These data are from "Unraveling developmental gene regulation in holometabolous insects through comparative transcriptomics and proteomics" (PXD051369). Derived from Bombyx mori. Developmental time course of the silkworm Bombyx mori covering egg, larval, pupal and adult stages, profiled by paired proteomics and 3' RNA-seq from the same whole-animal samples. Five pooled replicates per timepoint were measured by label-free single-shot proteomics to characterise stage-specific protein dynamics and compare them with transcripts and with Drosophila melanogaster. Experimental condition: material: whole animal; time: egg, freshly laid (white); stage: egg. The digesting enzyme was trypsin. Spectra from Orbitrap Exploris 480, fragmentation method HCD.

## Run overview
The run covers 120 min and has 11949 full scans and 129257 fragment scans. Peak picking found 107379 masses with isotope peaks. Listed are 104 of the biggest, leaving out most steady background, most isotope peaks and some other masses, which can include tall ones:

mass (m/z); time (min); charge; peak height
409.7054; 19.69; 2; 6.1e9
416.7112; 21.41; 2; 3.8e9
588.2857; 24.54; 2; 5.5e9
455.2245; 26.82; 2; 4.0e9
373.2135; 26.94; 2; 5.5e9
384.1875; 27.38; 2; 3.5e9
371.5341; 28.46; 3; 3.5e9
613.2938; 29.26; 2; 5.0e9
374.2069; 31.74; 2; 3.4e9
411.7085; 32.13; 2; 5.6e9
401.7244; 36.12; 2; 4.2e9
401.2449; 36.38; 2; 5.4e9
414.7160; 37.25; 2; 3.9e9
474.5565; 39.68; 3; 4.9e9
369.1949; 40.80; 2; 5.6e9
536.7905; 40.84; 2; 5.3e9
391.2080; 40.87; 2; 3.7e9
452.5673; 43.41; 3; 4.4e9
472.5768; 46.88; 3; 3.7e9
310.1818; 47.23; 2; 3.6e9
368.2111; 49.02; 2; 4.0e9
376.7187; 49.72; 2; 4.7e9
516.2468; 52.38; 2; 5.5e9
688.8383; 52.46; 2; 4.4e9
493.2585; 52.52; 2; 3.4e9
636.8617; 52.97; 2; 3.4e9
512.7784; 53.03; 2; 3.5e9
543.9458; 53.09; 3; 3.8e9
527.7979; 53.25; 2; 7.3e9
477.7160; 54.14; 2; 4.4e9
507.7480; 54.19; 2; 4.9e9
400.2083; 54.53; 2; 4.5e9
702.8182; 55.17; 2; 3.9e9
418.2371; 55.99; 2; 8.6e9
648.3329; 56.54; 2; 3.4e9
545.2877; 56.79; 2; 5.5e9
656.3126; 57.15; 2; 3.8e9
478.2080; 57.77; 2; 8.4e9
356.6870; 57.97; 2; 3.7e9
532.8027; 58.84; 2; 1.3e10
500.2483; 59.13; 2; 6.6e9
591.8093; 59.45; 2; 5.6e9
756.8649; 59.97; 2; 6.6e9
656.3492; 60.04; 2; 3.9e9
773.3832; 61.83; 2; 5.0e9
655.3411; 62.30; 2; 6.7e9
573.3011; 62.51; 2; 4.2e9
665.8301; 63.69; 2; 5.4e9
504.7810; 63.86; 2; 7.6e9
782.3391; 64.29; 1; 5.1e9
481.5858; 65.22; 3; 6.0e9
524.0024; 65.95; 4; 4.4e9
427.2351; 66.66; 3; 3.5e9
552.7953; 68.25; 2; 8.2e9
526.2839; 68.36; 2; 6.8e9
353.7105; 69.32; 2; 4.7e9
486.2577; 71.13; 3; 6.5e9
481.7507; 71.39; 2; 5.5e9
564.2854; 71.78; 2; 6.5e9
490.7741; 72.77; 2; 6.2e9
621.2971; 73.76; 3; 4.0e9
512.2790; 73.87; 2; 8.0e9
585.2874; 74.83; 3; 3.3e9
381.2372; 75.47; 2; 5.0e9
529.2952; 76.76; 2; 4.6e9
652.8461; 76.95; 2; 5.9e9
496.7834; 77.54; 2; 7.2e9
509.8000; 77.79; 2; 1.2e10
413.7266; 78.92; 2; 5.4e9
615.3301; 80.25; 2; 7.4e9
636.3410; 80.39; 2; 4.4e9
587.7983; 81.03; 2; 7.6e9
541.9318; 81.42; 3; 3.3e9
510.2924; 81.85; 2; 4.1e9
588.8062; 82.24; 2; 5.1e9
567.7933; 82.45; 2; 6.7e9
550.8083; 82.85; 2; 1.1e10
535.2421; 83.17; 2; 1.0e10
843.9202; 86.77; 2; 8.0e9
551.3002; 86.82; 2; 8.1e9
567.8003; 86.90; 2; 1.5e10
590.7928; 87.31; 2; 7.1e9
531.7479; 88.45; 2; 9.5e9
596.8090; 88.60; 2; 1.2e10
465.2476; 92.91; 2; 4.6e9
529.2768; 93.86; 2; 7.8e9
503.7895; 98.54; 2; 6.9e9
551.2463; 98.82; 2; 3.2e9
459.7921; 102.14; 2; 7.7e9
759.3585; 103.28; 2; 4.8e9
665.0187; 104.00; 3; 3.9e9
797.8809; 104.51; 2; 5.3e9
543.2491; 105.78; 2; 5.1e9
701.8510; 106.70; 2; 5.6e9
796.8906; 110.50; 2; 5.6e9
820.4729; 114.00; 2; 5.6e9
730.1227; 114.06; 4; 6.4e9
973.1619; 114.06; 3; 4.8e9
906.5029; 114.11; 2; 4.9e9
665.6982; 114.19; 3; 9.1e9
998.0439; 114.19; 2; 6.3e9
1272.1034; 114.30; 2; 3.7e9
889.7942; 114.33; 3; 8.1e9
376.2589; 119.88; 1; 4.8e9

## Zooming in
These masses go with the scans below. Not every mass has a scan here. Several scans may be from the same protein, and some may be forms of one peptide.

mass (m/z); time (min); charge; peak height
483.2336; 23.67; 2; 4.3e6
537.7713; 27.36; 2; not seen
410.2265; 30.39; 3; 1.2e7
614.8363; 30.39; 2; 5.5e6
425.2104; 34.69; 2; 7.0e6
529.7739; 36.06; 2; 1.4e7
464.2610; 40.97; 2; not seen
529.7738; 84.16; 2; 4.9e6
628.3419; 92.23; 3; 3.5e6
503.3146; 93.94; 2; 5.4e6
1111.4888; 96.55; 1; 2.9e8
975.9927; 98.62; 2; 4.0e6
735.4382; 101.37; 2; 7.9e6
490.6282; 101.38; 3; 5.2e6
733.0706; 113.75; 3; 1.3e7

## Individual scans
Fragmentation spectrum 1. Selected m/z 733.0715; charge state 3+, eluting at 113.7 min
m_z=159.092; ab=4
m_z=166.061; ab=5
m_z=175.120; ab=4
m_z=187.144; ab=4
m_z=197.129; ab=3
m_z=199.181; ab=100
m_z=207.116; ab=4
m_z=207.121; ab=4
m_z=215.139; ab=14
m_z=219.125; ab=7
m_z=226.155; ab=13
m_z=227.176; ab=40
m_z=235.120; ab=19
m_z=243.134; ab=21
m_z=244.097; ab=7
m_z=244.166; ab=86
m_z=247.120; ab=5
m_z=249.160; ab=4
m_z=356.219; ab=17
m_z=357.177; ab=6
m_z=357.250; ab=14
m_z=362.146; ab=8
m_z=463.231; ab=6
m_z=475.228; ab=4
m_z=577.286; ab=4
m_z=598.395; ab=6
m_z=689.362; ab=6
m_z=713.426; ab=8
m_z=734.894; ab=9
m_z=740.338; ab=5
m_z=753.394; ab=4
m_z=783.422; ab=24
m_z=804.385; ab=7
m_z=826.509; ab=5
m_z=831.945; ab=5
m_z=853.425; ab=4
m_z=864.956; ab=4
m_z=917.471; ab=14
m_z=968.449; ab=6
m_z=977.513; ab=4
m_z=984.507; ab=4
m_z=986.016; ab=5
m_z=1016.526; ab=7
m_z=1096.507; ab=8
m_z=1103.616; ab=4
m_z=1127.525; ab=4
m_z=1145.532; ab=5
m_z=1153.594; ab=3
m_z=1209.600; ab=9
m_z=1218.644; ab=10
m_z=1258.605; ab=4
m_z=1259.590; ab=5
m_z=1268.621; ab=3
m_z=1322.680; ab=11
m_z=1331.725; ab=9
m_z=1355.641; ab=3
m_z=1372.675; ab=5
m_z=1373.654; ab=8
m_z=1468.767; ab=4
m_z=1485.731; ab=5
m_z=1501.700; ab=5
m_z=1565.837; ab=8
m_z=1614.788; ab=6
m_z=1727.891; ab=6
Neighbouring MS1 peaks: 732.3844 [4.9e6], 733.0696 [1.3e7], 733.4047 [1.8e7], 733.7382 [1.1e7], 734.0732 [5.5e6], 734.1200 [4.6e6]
Interpreted peaks: [(244.17, "y2"), (357.25, "y3"), (598.40, "y5"), (713.43, "y6"), (826.51, "y7"), (1103.62, "y9"), (1218.64, "y10"), (1331.73, "y11"), (1468.77, "y12"), (734.89, "y12 2+"), (1565.84, "y13"), (783.42, "y13 2+"), (864.96, "y14 2+"), (986.02, "y16 2+"), (227.18, "b2"), (356.22, "b3"), (1727.89, "b14"), (977.51, "b16 2+"), (226.16, "y2-H2O"), (199.18, "a2"), (215.14, "internal-LE-CO"), (235.12, "internal-PH"), (243.13, "internal-LE"), (357.18, "internal-IDQ"), (463.23, "internal-PHLD"), (740.34, "internal-PHLDNY")]
What it could be:
#1 LLELYPHLDNYIDQILPK	99%

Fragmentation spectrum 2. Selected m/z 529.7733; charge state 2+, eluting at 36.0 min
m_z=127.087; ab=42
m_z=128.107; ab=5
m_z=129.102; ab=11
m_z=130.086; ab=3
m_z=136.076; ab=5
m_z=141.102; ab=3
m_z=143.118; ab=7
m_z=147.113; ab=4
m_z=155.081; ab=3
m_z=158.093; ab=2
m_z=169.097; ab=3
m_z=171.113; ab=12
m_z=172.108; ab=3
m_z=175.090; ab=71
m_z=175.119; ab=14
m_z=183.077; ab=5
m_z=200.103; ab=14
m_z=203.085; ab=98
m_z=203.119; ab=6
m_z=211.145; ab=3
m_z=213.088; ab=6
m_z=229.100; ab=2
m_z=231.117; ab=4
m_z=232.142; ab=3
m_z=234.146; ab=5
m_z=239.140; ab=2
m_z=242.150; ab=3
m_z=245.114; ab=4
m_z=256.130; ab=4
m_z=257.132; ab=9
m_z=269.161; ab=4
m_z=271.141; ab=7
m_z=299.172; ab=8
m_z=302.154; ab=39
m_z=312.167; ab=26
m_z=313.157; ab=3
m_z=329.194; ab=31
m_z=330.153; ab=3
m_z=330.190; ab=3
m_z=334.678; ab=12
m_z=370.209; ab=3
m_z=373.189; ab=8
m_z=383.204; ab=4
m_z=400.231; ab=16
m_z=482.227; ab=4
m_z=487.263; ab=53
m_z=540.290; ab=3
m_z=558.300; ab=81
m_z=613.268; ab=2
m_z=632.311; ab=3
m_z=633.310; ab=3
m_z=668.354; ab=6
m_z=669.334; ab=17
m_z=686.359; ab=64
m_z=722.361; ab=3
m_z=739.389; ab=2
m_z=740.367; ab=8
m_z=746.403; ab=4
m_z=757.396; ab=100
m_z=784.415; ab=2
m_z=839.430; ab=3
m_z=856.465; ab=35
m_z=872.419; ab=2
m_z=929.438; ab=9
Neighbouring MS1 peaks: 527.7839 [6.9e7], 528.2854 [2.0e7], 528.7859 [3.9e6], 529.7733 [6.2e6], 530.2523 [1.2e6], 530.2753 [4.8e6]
Interpreted peaks: [(175.12, "y1"), (232.14, "y2"), (329.19, "y3"), (400.23, "y4"), (487.26, "y5"), (558.30, "y6"), (686.36, "y7"), (757.40, "y8"), (856.47, "y9"), (203.09, "b2"), (302.15, "b3"), (373.19, "b4"), (158.09, "y1-NH3"), (312.17, "y3-NH3"), (383.20, "y4-NH3"), (540.29, "y6-H2O"), (271.14, "y6-NH3 2+"), (668.35, "y7-H2O"), (669.33, "y7-NH3"), (334.68, "y7-H2O 2+"), (739.39, "y8-H2O"), (740.37, "y8-NH3"), (175.09, "a2"), (127.09, "internal-PG-CO"), (141.10, "internal-AP-CO"), (143.12, "internal-VA-CO"), (155.08, "internal-PG"), (169.10, "internal-AP"), (171.11, "internal-VA"), (172.11, "internal-AQ-CO"), (200.10, "internal-AQ"), (231.12, "internal-MV"), (256.13, "internal-SAP"), (299.17, "internal-VAQ"), (370.21, "internal-VAQA")]
What it could be:
#1 AMVAQASAPGR	99%

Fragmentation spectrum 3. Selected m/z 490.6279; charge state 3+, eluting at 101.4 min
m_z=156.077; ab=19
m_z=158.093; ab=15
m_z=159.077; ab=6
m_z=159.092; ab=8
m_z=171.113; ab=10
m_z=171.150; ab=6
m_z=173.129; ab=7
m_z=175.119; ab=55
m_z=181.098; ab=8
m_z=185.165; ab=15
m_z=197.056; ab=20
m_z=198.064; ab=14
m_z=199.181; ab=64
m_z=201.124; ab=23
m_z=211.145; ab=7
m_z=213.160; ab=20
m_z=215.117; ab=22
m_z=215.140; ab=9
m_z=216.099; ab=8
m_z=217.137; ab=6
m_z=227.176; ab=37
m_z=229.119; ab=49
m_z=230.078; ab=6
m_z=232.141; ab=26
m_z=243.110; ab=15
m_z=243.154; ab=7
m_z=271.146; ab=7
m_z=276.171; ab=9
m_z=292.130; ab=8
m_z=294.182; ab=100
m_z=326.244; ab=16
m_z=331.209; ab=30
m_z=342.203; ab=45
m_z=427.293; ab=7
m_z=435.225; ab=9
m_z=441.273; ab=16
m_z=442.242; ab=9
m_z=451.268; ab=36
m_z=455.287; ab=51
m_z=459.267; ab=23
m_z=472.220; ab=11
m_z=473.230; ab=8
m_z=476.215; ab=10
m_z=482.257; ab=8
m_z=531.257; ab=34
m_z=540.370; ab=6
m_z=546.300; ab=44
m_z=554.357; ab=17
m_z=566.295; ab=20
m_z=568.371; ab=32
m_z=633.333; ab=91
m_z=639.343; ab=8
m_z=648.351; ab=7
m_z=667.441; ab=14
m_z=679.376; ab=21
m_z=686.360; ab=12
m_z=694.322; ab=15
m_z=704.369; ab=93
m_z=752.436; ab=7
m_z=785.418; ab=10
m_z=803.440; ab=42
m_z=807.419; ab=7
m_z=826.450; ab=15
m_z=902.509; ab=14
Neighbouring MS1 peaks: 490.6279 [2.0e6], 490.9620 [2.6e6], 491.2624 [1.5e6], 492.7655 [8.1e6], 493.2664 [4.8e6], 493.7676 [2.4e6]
Interpreted peaks: [(175.12, "y1"), (232.14, "y2"), (331.21, "y3"), (459.27, "y4"), (546.30, "y5"), (633.33, "y6"), (704.37, "y7"), (803.44, "y8"), (902.51, "y9"), (227.18, "b2"), (326.24, "b3"), (455.29, "b4"), (568.37, "b5"), (667.44, "b6"), (158.09, "y1-NH3"), (215.12, "y2-NH3"), (442.24, "y4-NH3"), (686.36, "y7-H2O"), (199.18, "a2"), (427.29, "a4"), (159.08, "internal-AS"), (171.11, "internal-VA"), (185.17, "internal-IV-CO"), (201.12, "internal-VE-CO"), (213.16, "internal-IV"), (216.10, "internal-SQ"), (229.12, "internal-VE"), (342.20, "internal-IVE"), (441.27, "internal-VEIV")]
What it could be:
#1 LIVEIVVASSQVGR	99%

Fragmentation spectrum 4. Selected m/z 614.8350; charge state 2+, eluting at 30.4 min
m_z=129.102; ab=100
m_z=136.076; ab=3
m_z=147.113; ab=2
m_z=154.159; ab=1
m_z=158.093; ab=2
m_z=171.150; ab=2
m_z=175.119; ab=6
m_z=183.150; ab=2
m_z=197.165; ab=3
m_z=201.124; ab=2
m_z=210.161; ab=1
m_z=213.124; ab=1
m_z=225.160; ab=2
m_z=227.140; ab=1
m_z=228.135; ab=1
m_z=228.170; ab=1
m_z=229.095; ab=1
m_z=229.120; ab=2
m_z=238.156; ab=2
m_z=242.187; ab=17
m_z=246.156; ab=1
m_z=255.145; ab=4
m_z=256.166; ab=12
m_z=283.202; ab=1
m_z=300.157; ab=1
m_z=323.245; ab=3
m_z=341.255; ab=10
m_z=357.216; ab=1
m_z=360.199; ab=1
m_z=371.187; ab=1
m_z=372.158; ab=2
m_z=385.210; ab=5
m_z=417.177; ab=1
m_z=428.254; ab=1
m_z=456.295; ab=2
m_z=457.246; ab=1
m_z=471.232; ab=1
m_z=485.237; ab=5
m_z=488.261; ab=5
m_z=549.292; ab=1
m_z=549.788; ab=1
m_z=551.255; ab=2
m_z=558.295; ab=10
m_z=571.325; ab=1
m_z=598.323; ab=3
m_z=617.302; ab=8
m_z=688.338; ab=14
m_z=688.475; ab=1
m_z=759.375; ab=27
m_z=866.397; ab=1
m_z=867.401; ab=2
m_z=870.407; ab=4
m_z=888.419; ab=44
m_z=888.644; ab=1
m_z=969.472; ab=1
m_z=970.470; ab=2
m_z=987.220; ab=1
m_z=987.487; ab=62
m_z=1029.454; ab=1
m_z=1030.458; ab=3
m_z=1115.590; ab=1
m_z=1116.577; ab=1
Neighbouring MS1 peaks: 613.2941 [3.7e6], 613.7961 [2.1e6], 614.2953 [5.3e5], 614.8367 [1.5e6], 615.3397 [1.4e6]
Interpreted peaks: [(175.12, "y1"), (246.16, "y2"), (360.20, "y3"), (488.26, "y4"), (617.30, "y5"), (688.34, "y6"), (759.38, "y7"), (888.42, "y8"), (987.49, "y9"), (1115.59, "y10"), (558.30, "y10 2+"), (242.19, "b2"), (341.26, "b3"), (158.09, "y1-NH3"), (471.23, "y4-NH3"), (371.19, "y7-H2O 2+"), (870.41, "y8-H2O"), (969.47, "y9-H2O"), (485.24, "y9-H2O 2+"), (549.29, "y10-H2O 2+"), (225.16, "b2-NH3"), (323.25, "b3-H2O"), (201.12, "internal-VE-CO"), (228.17, "internal-KV"), (229.12, "internal-VE"), (300.16, "internal-VEA"), (357.22, "internal-KVE"), (428.25, "internal-KVEA")]
What it could be:
#1 IKVEAAEQNAR	99%

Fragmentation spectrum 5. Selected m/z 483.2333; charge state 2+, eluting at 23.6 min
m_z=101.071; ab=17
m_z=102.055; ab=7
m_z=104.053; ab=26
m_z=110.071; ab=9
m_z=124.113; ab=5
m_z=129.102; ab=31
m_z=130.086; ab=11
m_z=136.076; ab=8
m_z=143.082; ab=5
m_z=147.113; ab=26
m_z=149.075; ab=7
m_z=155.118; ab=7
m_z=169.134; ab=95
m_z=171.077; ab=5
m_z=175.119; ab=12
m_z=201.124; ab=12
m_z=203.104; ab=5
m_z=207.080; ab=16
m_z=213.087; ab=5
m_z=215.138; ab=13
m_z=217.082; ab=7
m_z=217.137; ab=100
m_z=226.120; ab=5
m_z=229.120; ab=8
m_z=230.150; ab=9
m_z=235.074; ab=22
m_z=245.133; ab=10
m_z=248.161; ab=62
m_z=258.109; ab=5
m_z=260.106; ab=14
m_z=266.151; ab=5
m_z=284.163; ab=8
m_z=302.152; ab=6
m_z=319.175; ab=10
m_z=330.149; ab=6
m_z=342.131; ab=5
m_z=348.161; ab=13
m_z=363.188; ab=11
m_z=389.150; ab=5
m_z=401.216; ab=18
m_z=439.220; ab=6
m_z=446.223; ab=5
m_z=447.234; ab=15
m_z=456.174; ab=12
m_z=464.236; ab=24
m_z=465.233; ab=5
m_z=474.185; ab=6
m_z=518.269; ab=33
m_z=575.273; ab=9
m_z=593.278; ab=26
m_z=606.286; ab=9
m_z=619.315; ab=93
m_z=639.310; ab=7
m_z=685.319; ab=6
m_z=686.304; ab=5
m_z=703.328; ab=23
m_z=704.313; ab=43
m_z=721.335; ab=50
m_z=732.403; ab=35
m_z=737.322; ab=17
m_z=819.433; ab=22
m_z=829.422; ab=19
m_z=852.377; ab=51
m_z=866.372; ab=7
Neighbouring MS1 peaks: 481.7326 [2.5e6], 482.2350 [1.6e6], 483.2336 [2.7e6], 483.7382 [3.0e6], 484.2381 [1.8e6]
Interpreted peaks: [(147.11, "y1"), (248.16, "y2"), (363.19, "y3"), (464.24, "y4"), (593.28, "y5"), (721.34, "y6"), (852.38, "y7"), (245.13, "b2"), (129.10, "y1-H2O"), (130.09, "y1-NH3"), (230.15, "y2-H2O"), (446.22, "y4-H2O"), (575.27, "y5-H2O"), (703.33, "y6-H2O"), (704.31, "y6-NH3"), (217.14, "a2"), (217.08, "internal-TD"), (258.11, "internal-QE"), (260.11, "internal-MQ"), (389.15, "internal-MQE"), (474.19, "internal-QETD"), (101.07, "Q immonium"), (102.06, "E immonium"), (104.05, "M immonium")]
What it could be:
#1 IMQETDTK	99%
Apparently also in the isolation window: M[Oxidation]SITAQSGR, charge 2, m/z 483.74; its peaks: y1 175.12, b2 235.07, y3 319.18, b3 348.16, y4 447.23, y5 518.27, y6 619.32, y7 732.40, y8 819.43

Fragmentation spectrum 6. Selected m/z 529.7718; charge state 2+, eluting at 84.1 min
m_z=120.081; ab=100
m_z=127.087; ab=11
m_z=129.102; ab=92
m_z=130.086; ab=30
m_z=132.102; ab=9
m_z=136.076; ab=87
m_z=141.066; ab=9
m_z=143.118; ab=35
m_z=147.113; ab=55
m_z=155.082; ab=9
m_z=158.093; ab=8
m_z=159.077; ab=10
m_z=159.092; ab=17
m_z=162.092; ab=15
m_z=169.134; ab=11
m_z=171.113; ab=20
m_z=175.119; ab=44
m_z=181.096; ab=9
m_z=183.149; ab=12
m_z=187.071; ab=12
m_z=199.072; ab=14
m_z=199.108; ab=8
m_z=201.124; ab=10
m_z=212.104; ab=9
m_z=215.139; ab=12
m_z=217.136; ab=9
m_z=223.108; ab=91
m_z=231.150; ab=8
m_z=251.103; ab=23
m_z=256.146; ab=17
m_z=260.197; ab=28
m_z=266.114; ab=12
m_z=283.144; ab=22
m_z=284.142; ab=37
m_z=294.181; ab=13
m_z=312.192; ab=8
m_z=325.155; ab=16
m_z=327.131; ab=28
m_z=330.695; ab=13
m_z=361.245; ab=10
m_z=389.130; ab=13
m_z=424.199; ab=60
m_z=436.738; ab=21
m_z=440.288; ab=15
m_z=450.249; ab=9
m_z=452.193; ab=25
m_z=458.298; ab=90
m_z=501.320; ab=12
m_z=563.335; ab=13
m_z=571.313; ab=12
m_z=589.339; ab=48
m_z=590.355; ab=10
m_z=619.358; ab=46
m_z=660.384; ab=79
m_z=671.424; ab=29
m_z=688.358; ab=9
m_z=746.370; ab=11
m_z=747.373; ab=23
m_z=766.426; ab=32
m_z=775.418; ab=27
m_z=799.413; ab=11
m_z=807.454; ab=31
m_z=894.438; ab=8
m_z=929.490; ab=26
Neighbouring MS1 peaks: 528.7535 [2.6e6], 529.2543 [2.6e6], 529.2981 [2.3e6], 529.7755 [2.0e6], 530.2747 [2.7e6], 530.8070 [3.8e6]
Interpreted peaks: [(147.11, "y1"), (260.20, "y2"), (361.25, "y3"), (458.30, "y4"), (589.34, "y5"), (775.42, "y6"), (436.74, "y7 2+"), (929.49, "y8"), (187.07, "b2"), (129.10, "y1-H2O"), (130.09, "y1-NH3"), (440.29, "y4-H2O"), (266.11, "b3-H2O"), (452.19, "b4-H2O"), (159.08, "a2"), (294.18, "internal-PTL-H2O"), (312.19, "internal-PTL"), (159.09, "W immonium")]
What it could be:
#1 EGPWMPTLK	99%

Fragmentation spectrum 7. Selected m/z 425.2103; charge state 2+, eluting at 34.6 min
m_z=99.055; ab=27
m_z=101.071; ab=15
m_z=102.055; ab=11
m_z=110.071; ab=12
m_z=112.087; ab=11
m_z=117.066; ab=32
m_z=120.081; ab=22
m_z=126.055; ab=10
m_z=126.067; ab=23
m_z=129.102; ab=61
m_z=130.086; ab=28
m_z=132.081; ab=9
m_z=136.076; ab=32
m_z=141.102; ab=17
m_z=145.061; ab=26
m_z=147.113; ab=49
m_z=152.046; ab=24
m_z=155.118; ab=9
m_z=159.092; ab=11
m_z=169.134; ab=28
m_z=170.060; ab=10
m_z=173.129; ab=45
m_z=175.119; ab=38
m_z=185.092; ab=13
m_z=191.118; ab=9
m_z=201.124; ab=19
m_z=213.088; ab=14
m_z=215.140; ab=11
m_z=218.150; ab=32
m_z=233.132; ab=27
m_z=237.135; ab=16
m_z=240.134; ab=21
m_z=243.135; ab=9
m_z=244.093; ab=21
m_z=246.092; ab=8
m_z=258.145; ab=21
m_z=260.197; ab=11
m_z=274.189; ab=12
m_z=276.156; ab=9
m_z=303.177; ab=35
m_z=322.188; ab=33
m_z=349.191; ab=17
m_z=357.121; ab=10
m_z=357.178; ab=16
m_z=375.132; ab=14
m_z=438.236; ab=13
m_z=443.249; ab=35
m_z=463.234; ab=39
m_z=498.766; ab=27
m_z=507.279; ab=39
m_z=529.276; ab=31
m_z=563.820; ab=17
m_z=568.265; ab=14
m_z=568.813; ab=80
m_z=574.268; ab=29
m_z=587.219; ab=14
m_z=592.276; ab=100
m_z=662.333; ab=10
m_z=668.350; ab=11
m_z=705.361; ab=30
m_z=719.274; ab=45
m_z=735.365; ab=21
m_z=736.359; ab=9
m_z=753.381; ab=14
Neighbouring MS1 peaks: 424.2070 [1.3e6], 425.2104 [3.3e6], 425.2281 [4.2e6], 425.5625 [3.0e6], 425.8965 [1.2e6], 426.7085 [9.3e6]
Interpreted peaks: [(147.11, "y1"), (218.15, "y2"), (349.19, "y3"), (463.23, "y4"), (592.28, "y5"), (705.36, "y6"), (145.06, "b2"), (258.15, "b3"), (129.10, "y1-H2O"), (130.09, "y1-NH3"), (201.12, "y2-NH3"), (574.27, "y5-H2O"), (240.13, "b3-H2O"), (117.07, "a2"), (357.12, "internal-ENM-H2O"), (357.18, "internal-IEN"), (375.13, "internal-ENM"), (102.06, "E immonium")]
What it could be:
#1 GSIENMAK	99%

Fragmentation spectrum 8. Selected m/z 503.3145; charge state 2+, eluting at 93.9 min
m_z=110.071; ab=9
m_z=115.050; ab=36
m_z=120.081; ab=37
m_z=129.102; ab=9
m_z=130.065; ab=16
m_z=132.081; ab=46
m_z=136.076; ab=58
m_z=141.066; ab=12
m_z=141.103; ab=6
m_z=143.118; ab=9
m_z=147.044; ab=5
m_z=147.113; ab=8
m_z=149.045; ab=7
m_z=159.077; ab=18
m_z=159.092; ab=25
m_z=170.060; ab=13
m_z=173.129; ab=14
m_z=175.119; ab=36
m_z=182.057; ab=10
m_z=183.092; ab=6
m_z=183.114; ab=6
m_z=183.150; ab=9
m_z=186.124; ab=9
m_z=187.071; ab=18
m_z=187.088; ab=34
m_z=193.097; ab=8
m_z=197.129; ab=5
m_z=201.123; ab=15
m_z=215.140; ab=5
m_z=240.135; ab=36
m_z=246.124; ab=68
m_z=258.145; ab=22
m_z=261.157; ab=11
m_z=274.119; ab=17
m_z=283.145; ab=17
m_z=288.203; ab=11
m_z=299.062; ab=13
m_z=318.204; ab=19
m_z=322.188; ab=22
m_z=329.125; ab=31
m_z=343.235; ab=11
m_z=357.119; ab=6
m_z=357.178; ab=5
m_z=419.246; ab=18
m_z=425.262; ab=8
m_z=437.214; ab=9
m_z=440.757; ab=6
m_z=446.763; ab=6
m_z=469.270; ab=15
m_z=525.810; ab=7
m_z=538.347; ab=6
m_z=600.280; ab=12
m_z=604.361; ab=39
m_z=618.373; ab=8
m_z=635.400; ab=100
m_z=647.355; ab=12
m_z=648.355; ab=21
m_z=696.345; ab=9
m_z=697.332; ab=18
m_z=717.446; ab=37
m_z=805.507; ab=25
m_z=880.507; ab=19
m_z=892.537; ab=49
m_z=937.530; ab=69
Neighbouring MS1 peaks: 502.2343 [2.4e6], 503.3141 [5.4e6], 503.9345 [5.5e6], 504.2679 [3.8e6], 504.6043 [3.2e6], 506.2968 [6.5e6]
Interpreted peaks: [(175.12, "y1"), (288.20, "y2"), (425.26, "y3"), (538.35, "y4"), (635.40, "y5"), (318.20, "y5 2+"), (805.51, "y7"), (892.54, "y8"), (201.12, "b2"), (258.15, "b3"), (618.37, "y5-NH3"), (183.11, "b2-H2O"), (240.14, "b3-H2O"), (173.13, "a2"), (110.07, "H immonium")]
What it could be:
#1 ISGLPLHIR	99%

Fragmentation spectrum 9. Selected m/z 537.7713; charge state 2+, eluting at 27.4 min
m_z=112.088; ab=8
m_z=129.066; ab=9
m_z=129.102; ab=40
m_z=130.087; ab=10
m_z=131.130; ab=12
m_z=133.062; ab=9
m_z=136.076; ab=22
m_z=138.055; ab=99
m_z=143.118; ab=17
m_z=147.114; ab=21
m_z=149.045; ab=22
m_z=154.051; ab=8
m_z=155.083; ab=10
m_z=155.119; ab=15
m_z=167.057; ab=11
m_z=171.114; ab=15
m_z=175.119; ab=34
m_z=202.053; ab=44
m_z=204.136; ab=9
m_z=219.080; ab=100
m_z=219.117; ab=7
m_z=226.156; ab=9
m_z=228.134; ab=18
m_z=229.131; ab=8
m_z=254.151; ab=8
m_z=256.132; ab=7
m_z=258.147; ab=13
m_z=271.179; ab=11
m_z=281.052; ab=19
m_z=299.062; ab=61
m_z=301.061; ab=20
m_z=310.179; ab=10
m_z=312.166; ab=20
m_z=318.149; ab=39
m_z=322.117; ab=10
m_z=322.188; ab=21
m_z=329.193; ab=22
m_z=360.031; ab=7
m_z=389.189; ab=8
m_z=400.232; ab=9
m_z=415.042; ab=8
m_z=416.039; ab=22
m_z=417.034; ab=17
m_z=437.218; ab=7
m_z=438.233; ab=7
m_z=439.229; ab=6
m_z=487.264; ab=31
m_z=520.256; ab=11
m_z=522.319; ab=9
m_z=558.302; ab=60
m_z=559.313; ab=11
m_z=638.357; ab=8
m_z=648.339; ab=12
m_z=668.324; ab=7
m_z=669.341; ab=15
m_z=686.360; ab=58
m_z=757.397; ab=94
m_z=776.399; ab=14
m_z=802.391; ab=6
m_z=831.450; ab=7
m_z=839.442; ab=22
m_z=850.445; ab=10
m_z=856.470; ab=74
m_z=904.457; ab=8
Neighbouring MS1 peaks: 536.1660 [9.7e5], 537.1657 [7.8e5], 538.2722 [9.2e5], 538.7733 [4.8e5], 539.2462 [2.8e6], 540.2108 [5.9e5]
Against scan 2, this peptide measures about 16.00 Da heavier. Shared peaks include that scan's y1, y3, y4, y5, y6, y7, y8 and y9. Shifted by that mass: that scan's b2 to 219.08, b3 to 318.15, b4 to 389.19.
Interpreted peaks: [(175.12, "y1"), (329.19, "y3"), (400.23, "y4"), (487.26, "y5"), (558.30, "y6"), (686.36, "y7"), (757.40, "y8"), (856.47, "y9"), (219.08, "b2"), (318.15, "b3"), (389.19, "b4"), (312.17, "y3-NH3"), (669.34, "y7-NH3"), (839.44, "y9-NH3"), (155.08, "b2-CH4SO"), (254.15, "b3-CH4SO"), (143.12, "internal-VA-CO"), (171.11, "internal-VA"), (256.13, "internal-SAP"), (112.09, "R-NH3 immonium")]
What it could be:
#1 AM[Oxidation]VAQASAPGR	99%

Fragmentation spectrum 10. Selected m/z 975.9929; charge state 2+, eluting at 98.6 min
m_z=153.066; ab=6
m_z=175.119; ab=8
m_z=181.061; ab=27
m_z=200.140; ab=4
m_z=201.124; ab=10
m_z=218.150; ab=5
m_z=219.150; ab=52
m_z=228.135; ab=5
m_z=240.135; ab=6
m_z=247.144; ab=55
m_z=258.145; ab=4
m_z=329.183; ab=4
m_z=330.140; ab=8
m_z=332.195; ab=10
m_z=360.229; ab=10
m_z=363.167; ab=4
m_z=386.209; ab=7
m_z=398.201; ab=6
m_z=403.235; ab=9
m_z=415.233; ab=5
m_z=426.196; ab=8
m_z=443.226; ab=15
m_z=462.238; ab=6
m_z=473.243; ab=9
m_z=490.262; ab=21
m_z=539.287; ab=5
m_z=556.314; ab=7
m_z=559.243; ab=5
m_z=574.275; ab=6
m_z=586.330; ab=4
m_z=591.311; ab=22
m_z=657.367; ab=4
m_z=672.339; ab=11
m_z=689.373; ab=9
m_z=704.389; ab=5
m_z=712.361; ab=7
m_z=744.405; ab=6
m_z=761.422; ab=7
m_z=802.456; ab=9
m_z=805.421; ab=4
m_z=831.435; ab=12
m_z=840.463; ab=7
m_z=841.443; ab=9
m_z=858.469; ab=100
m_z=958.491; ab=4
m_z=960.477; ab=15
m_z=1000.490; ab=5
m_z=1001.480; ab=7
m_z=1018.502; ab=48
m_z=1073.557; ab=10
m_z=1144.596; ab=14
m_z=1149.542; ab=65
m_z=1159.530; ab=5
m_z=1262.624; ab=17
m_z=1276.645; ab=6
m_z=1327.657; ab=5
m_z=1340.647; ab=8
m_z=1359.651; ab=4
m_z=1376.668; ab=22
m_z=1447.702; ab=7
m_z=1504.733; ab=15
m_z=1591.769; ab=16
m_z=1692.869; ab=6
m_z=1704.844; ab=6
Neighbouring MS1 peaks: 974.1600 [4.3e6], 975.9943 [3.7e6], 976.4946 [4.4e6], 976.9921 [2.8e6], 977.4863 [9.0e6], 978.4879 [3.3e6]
Interpreted peaks: [(218.15, "y2"), (332.20, "y3"), (403.24, "y4"), (490.26, "y5"), (591.31, "y6"), (704.39, "y7"), (761.42, "y8"), (858.47, "y9"), (1018.50, "y10"), (1149.54, "y11"), (1262.62, "y12"), (1376.67, "y13"), (1447.70, "y14"), (1504.73, "y15"), (1591.77, "y16"), (1704.84, "y17"), (247.14, "b2"), (360.23, "b3"), (802.46, "b8"), (200.14, "y2-H2O"), (201.12, "y2-NH3"), (386.21, "y4-NH3"), (473.24, "y5-NH3"), (840.46, "y9-H2O"), (841.44, "y9-NH3"), (1000.49, "y10-H2O"), (1001.48, "y10-NH3"), (1359.65, "y13-NH3"), (672.34, "b7-NH3"), (219.15, "a2"), (228.14, "internal-NI"), (240.14, "internal-LSG-H2O"), (258.15, "internal-LSG"), (329.18, "internal-LSGA"), (330.14, "internal-SGAN")]
What it could be:
#1 FVLSGANIMC[Carbamidomethyl]PGLTSANAK	99%

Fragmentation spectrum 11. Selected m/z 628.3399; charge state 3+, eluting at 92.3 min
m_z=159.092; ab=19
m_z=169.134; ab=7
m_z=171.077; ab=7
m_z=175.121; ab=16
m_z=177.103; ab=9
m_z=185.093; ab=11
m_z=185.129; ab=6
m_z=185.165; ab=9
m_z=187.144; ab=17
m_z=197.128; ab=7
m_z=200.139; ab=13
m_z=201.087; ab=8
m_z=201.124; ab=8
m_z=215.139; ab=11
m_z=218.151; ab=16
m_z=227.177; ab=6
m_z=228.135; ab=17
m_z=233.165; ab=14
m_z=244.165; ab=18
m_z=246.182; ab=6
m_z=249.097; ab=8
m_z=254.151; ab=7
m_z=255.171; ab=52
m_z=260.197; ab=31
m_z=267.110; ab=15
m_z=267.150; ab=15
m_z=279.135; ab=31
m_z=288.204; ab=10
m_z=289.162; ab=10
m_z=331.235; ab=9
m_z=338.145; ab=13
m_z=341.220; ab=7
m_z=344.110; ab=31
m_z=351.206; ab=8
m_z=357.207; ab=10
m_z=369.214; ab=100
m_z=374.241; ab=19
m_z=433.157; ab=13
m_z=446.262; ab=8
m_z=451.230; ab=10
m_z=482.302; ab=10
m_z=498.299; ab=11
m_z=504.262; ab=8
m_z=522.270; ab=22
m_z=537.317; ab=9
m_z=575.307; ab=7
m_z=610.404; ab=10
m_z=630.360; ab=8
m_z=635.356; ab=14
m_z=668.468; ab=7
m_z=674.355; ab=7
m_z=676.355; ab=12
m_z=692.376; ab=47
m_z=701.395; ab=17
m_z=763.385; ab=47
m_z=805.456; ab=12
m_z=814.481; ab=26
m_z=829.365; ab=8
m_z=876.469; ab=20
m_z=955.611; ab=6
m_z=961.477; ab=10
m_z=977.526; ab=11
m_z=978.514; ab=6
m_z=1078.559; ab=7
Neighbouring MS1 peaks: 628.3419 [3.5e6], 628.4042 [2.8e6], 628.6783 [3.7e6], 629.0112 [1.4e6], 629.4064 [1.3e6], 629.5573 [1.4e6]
Interpreted peaks: [(218.15, "y2"), (331.24, "y3"), (446.26, "y4"), (575.31, "y5"), (676.36, "y6"), (763.39, "y7"), (876.47, "y8"), (977.53, "y9"), (1078.56, "y10"), (267.11, "b2"), (338.15, "b3"), (451.23, "b4"), (522.27, "b5"), (635.36, "b6"), (692.38, "b7"), (805.46, "b8"), (200.14, "y2-H2O"), (201.12, "y2-NH3"), (249.10, "b2-H2O"), (504.26, "b5-H2O"), (674.36, "b7-H2O"), (433.16, "internal-STED")]
What it could be:
#1 EHALAIGITTLSTEDIAK	99%

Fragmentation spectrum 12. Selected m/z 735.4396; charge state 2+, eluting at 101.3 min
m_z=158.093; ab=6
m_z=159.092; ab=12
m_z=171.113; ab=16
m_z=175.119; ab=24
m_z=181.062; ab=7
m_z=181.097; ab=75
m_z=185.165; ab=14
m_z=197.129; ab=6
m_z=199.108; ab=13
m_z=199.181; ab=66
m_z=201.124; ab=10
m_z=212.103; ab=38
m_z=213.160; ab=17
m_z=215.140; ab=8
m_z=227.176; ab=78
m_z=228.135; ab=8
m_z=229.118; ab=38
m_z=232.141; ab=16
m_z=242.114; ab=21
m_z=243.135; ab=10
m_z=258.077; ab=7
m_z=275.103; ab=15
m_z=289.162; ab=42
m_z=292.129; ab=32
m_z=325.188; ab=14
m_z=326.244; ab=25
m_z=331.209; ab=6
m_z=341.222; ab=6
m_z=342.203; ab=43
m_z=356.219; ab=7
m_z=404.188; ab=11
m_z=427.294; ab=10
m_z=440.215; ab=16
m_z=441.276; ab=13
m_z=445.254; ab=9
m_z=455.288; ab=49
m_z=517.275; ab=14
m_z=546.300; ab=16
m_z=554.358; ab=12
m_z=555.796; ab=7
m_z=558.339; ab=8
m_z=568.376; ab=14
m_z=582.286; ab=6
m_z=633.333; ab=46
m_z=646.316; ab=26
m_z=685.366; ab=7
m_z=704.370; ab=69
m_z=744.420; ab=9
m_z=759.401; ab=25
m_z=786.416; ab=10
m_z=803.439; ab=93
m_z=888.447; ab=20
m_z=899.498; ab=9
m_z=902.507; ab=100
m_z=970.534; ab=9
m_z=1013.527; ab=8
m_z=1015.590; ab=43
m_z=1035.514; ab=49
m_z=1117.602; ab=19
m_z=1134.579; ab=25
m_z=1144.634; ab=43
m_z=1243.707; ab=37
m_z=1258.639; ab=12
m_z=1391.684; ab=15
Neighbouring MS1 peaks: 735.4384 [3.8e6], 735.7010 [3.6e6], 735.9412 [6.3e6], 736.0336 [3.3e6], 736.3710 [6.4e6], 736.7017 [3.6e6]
Same neutral mass as scan 3, at another charge and at about the same time. Recurring here: that scan's y1, y2, y3, y5, y6, y7, y8 and y9.
Interpreted peaks: [(175.12, "y1"), (232.14, "y2"), (331.21, "y3"), (546.30, "y5"), (633.33, "y6"), (704.37, "y7"), (803.44, "y8"), (902.51, "y9"), (1015.59, "y10"), (1144.63, "y11"), (1243.71, "y12"), (227.18, "b2"), (326.24, "b3"), (455.29, "b4"), (568.38, "b5"), (158.09, "y1-NH3"), (786.42, "y8-NH3"), (199.18, "a2"), (427.29, "a4"), (171.11, "internal-VA"), (185.17, "internal-IV-CO"), (201.12, "internal-VE-CO"), (213.16, "internal-IV"), (215.14, "internal-EI-CO"), (228.14, "internal-QV"), (229.12, "internal-VE"), (243.14, "internal-EI"), (342.20, "internal-IVE")]
What it could be:
#1 LIVEIVVASSQVGR	99%

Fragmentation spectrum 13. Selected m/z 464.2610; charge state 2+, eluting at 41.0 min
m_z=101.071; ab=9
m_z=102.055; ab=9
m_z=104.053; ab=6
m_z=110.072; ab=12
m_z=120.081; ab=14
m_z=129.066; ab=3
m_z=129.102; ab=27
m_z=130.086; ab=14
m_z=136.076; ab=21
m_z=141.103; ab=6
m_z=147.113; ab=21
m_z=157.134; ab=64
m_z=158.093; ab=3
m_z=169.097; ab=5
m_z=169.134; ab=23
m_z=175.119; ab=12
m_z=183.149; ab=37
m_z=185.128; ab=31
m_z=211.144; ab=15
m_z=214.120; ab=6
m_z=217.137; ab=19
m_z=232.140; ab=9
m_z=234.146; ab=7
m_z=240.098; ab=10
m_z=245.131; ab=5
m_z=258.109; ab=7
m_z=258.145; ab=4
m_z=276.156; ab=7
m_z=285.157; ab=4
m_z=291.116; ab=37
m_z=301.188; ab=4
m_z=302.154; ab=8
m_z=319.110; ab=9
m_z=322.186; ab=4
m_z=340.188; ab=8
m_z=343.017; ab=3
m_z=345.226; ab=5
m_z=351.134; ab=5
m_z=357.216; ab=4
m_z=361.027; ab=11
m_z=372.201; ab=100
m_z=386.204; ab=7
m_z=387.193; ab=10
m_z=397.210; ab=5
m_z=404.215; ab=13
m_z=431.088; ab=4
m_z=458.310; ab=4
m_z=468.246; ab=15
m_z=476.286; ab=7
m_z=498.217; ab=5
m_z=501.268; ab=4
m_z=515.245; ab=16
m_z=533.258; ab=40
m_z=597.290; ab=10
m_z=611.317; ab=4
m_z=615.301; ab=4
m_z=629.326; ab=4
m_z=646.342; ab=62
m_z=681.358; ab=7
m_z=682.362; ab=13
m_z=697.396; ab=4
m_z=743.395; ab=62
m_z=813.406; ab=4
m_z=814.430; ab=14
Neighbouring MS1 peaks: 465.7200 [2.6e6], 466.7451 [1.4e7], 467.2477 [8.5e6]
Interpreted peaks: [(147.11, "y1"), (276.16, "y2"), (404.22, "y3"), (533.26, "y4"), (646.34, "y5"), (743.40, "y6"), (372.20, "y6 2+"), (814.43, "y7"), (185.13, "b2"), (129.10, "y1-H2O"), (130.09, "y1-NH3"), (258.15, "y2-H2O"), (386.20, "y3-H2O"), (387.19, "y3-NH3"), (515.25, "y4-H2O"), (157.13, "a2"), (141.10, "internal-AP-CO"), (169.10, "internal-AP"), (183.15, "internal-PL-CO"), (211.14, "internal-PL"), (240.10, "internal-EQ-H2O"), (258.11, "internal-EQ"), (340.19, "internal-PLE"), (468.25, "internal-PLEQ"), (597.29, "internal-PLEQE"), (101.07, "Q immonium"), (102.06, "E immonium")]
What it could be:
#1 IAPLEQEK	99%

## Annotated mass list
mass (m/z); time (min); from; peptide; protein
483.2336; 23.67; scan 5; IMQETDTK; RRM domain-containing protein (A0A8R2HN38)
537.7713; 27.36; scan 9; AM[Oxidation]VAQASAPGR; RRM domain-containing protein (A0A8R2HN38)
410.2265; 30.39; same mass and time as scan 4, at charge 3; IKVEAAEQNAR; RRM domain-containing protein (A0A8R2HN38)
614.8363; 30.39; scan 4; IKVEAAEQNAR; RRM domain-containing protein (A0A8R2HN38)
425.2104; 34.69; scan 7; GSIENMAK; RRM domain-containing protein (A0A8R2HN38)
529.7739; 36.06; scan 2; AMVAQASAPGR; RRM domain-containing protein (A0A8R2HN38)
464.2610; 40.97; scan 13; IAPLEQEK; RRM domain-containing protein (A0A8R2HN38)
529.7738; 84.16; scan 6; EGPWMPTLK; PUA domain-containing protein (A0A8R1WJB0)
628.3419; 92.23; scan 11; EHALAIGITTLSTEDIAK; PUA domain-containing protein (A0A8R1WJB0)
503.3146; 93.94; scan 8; ISGLPLHIR; RRM domain-containing protein (A0A8R2HN38)
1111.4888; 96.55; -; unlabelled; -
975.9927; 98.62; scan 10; FVLSGANIMC[Carbamidomethyl]PGLTSANAK; PUA domain-containing protein (A0A8R1WJB0)
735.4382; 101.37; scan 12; LIVEIVVASSQVGR; RRM domain-containing protein (A0A8R2HN38)
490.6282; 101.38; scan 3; LIVEIVVASSQVGR; RRM domain-containing protein (A0A8R2HN38)
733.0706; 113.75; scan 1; LLELYPHLDNYIDQILPK; PUA domain-containing protein (A0A8R1WJB0)

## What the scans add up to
- Scans 1, 6, 10 and 11: 4 peptides of PUA domain-containing protein (A0A8R1WJB0). These scans cover residues 29-46, 76-84, 105-123 and 141-158 of its 182 residues.
- Scans 2, 3, 4, 5, 7, 8, 9, 12 and 13: 7 peptides of RRM domain-containing protein (A0A8R2HN38). These scans cover residues 121-129, 186-196, 327-334, 356-363, 469-476, 523-536 and 594-604 of its 615 residues.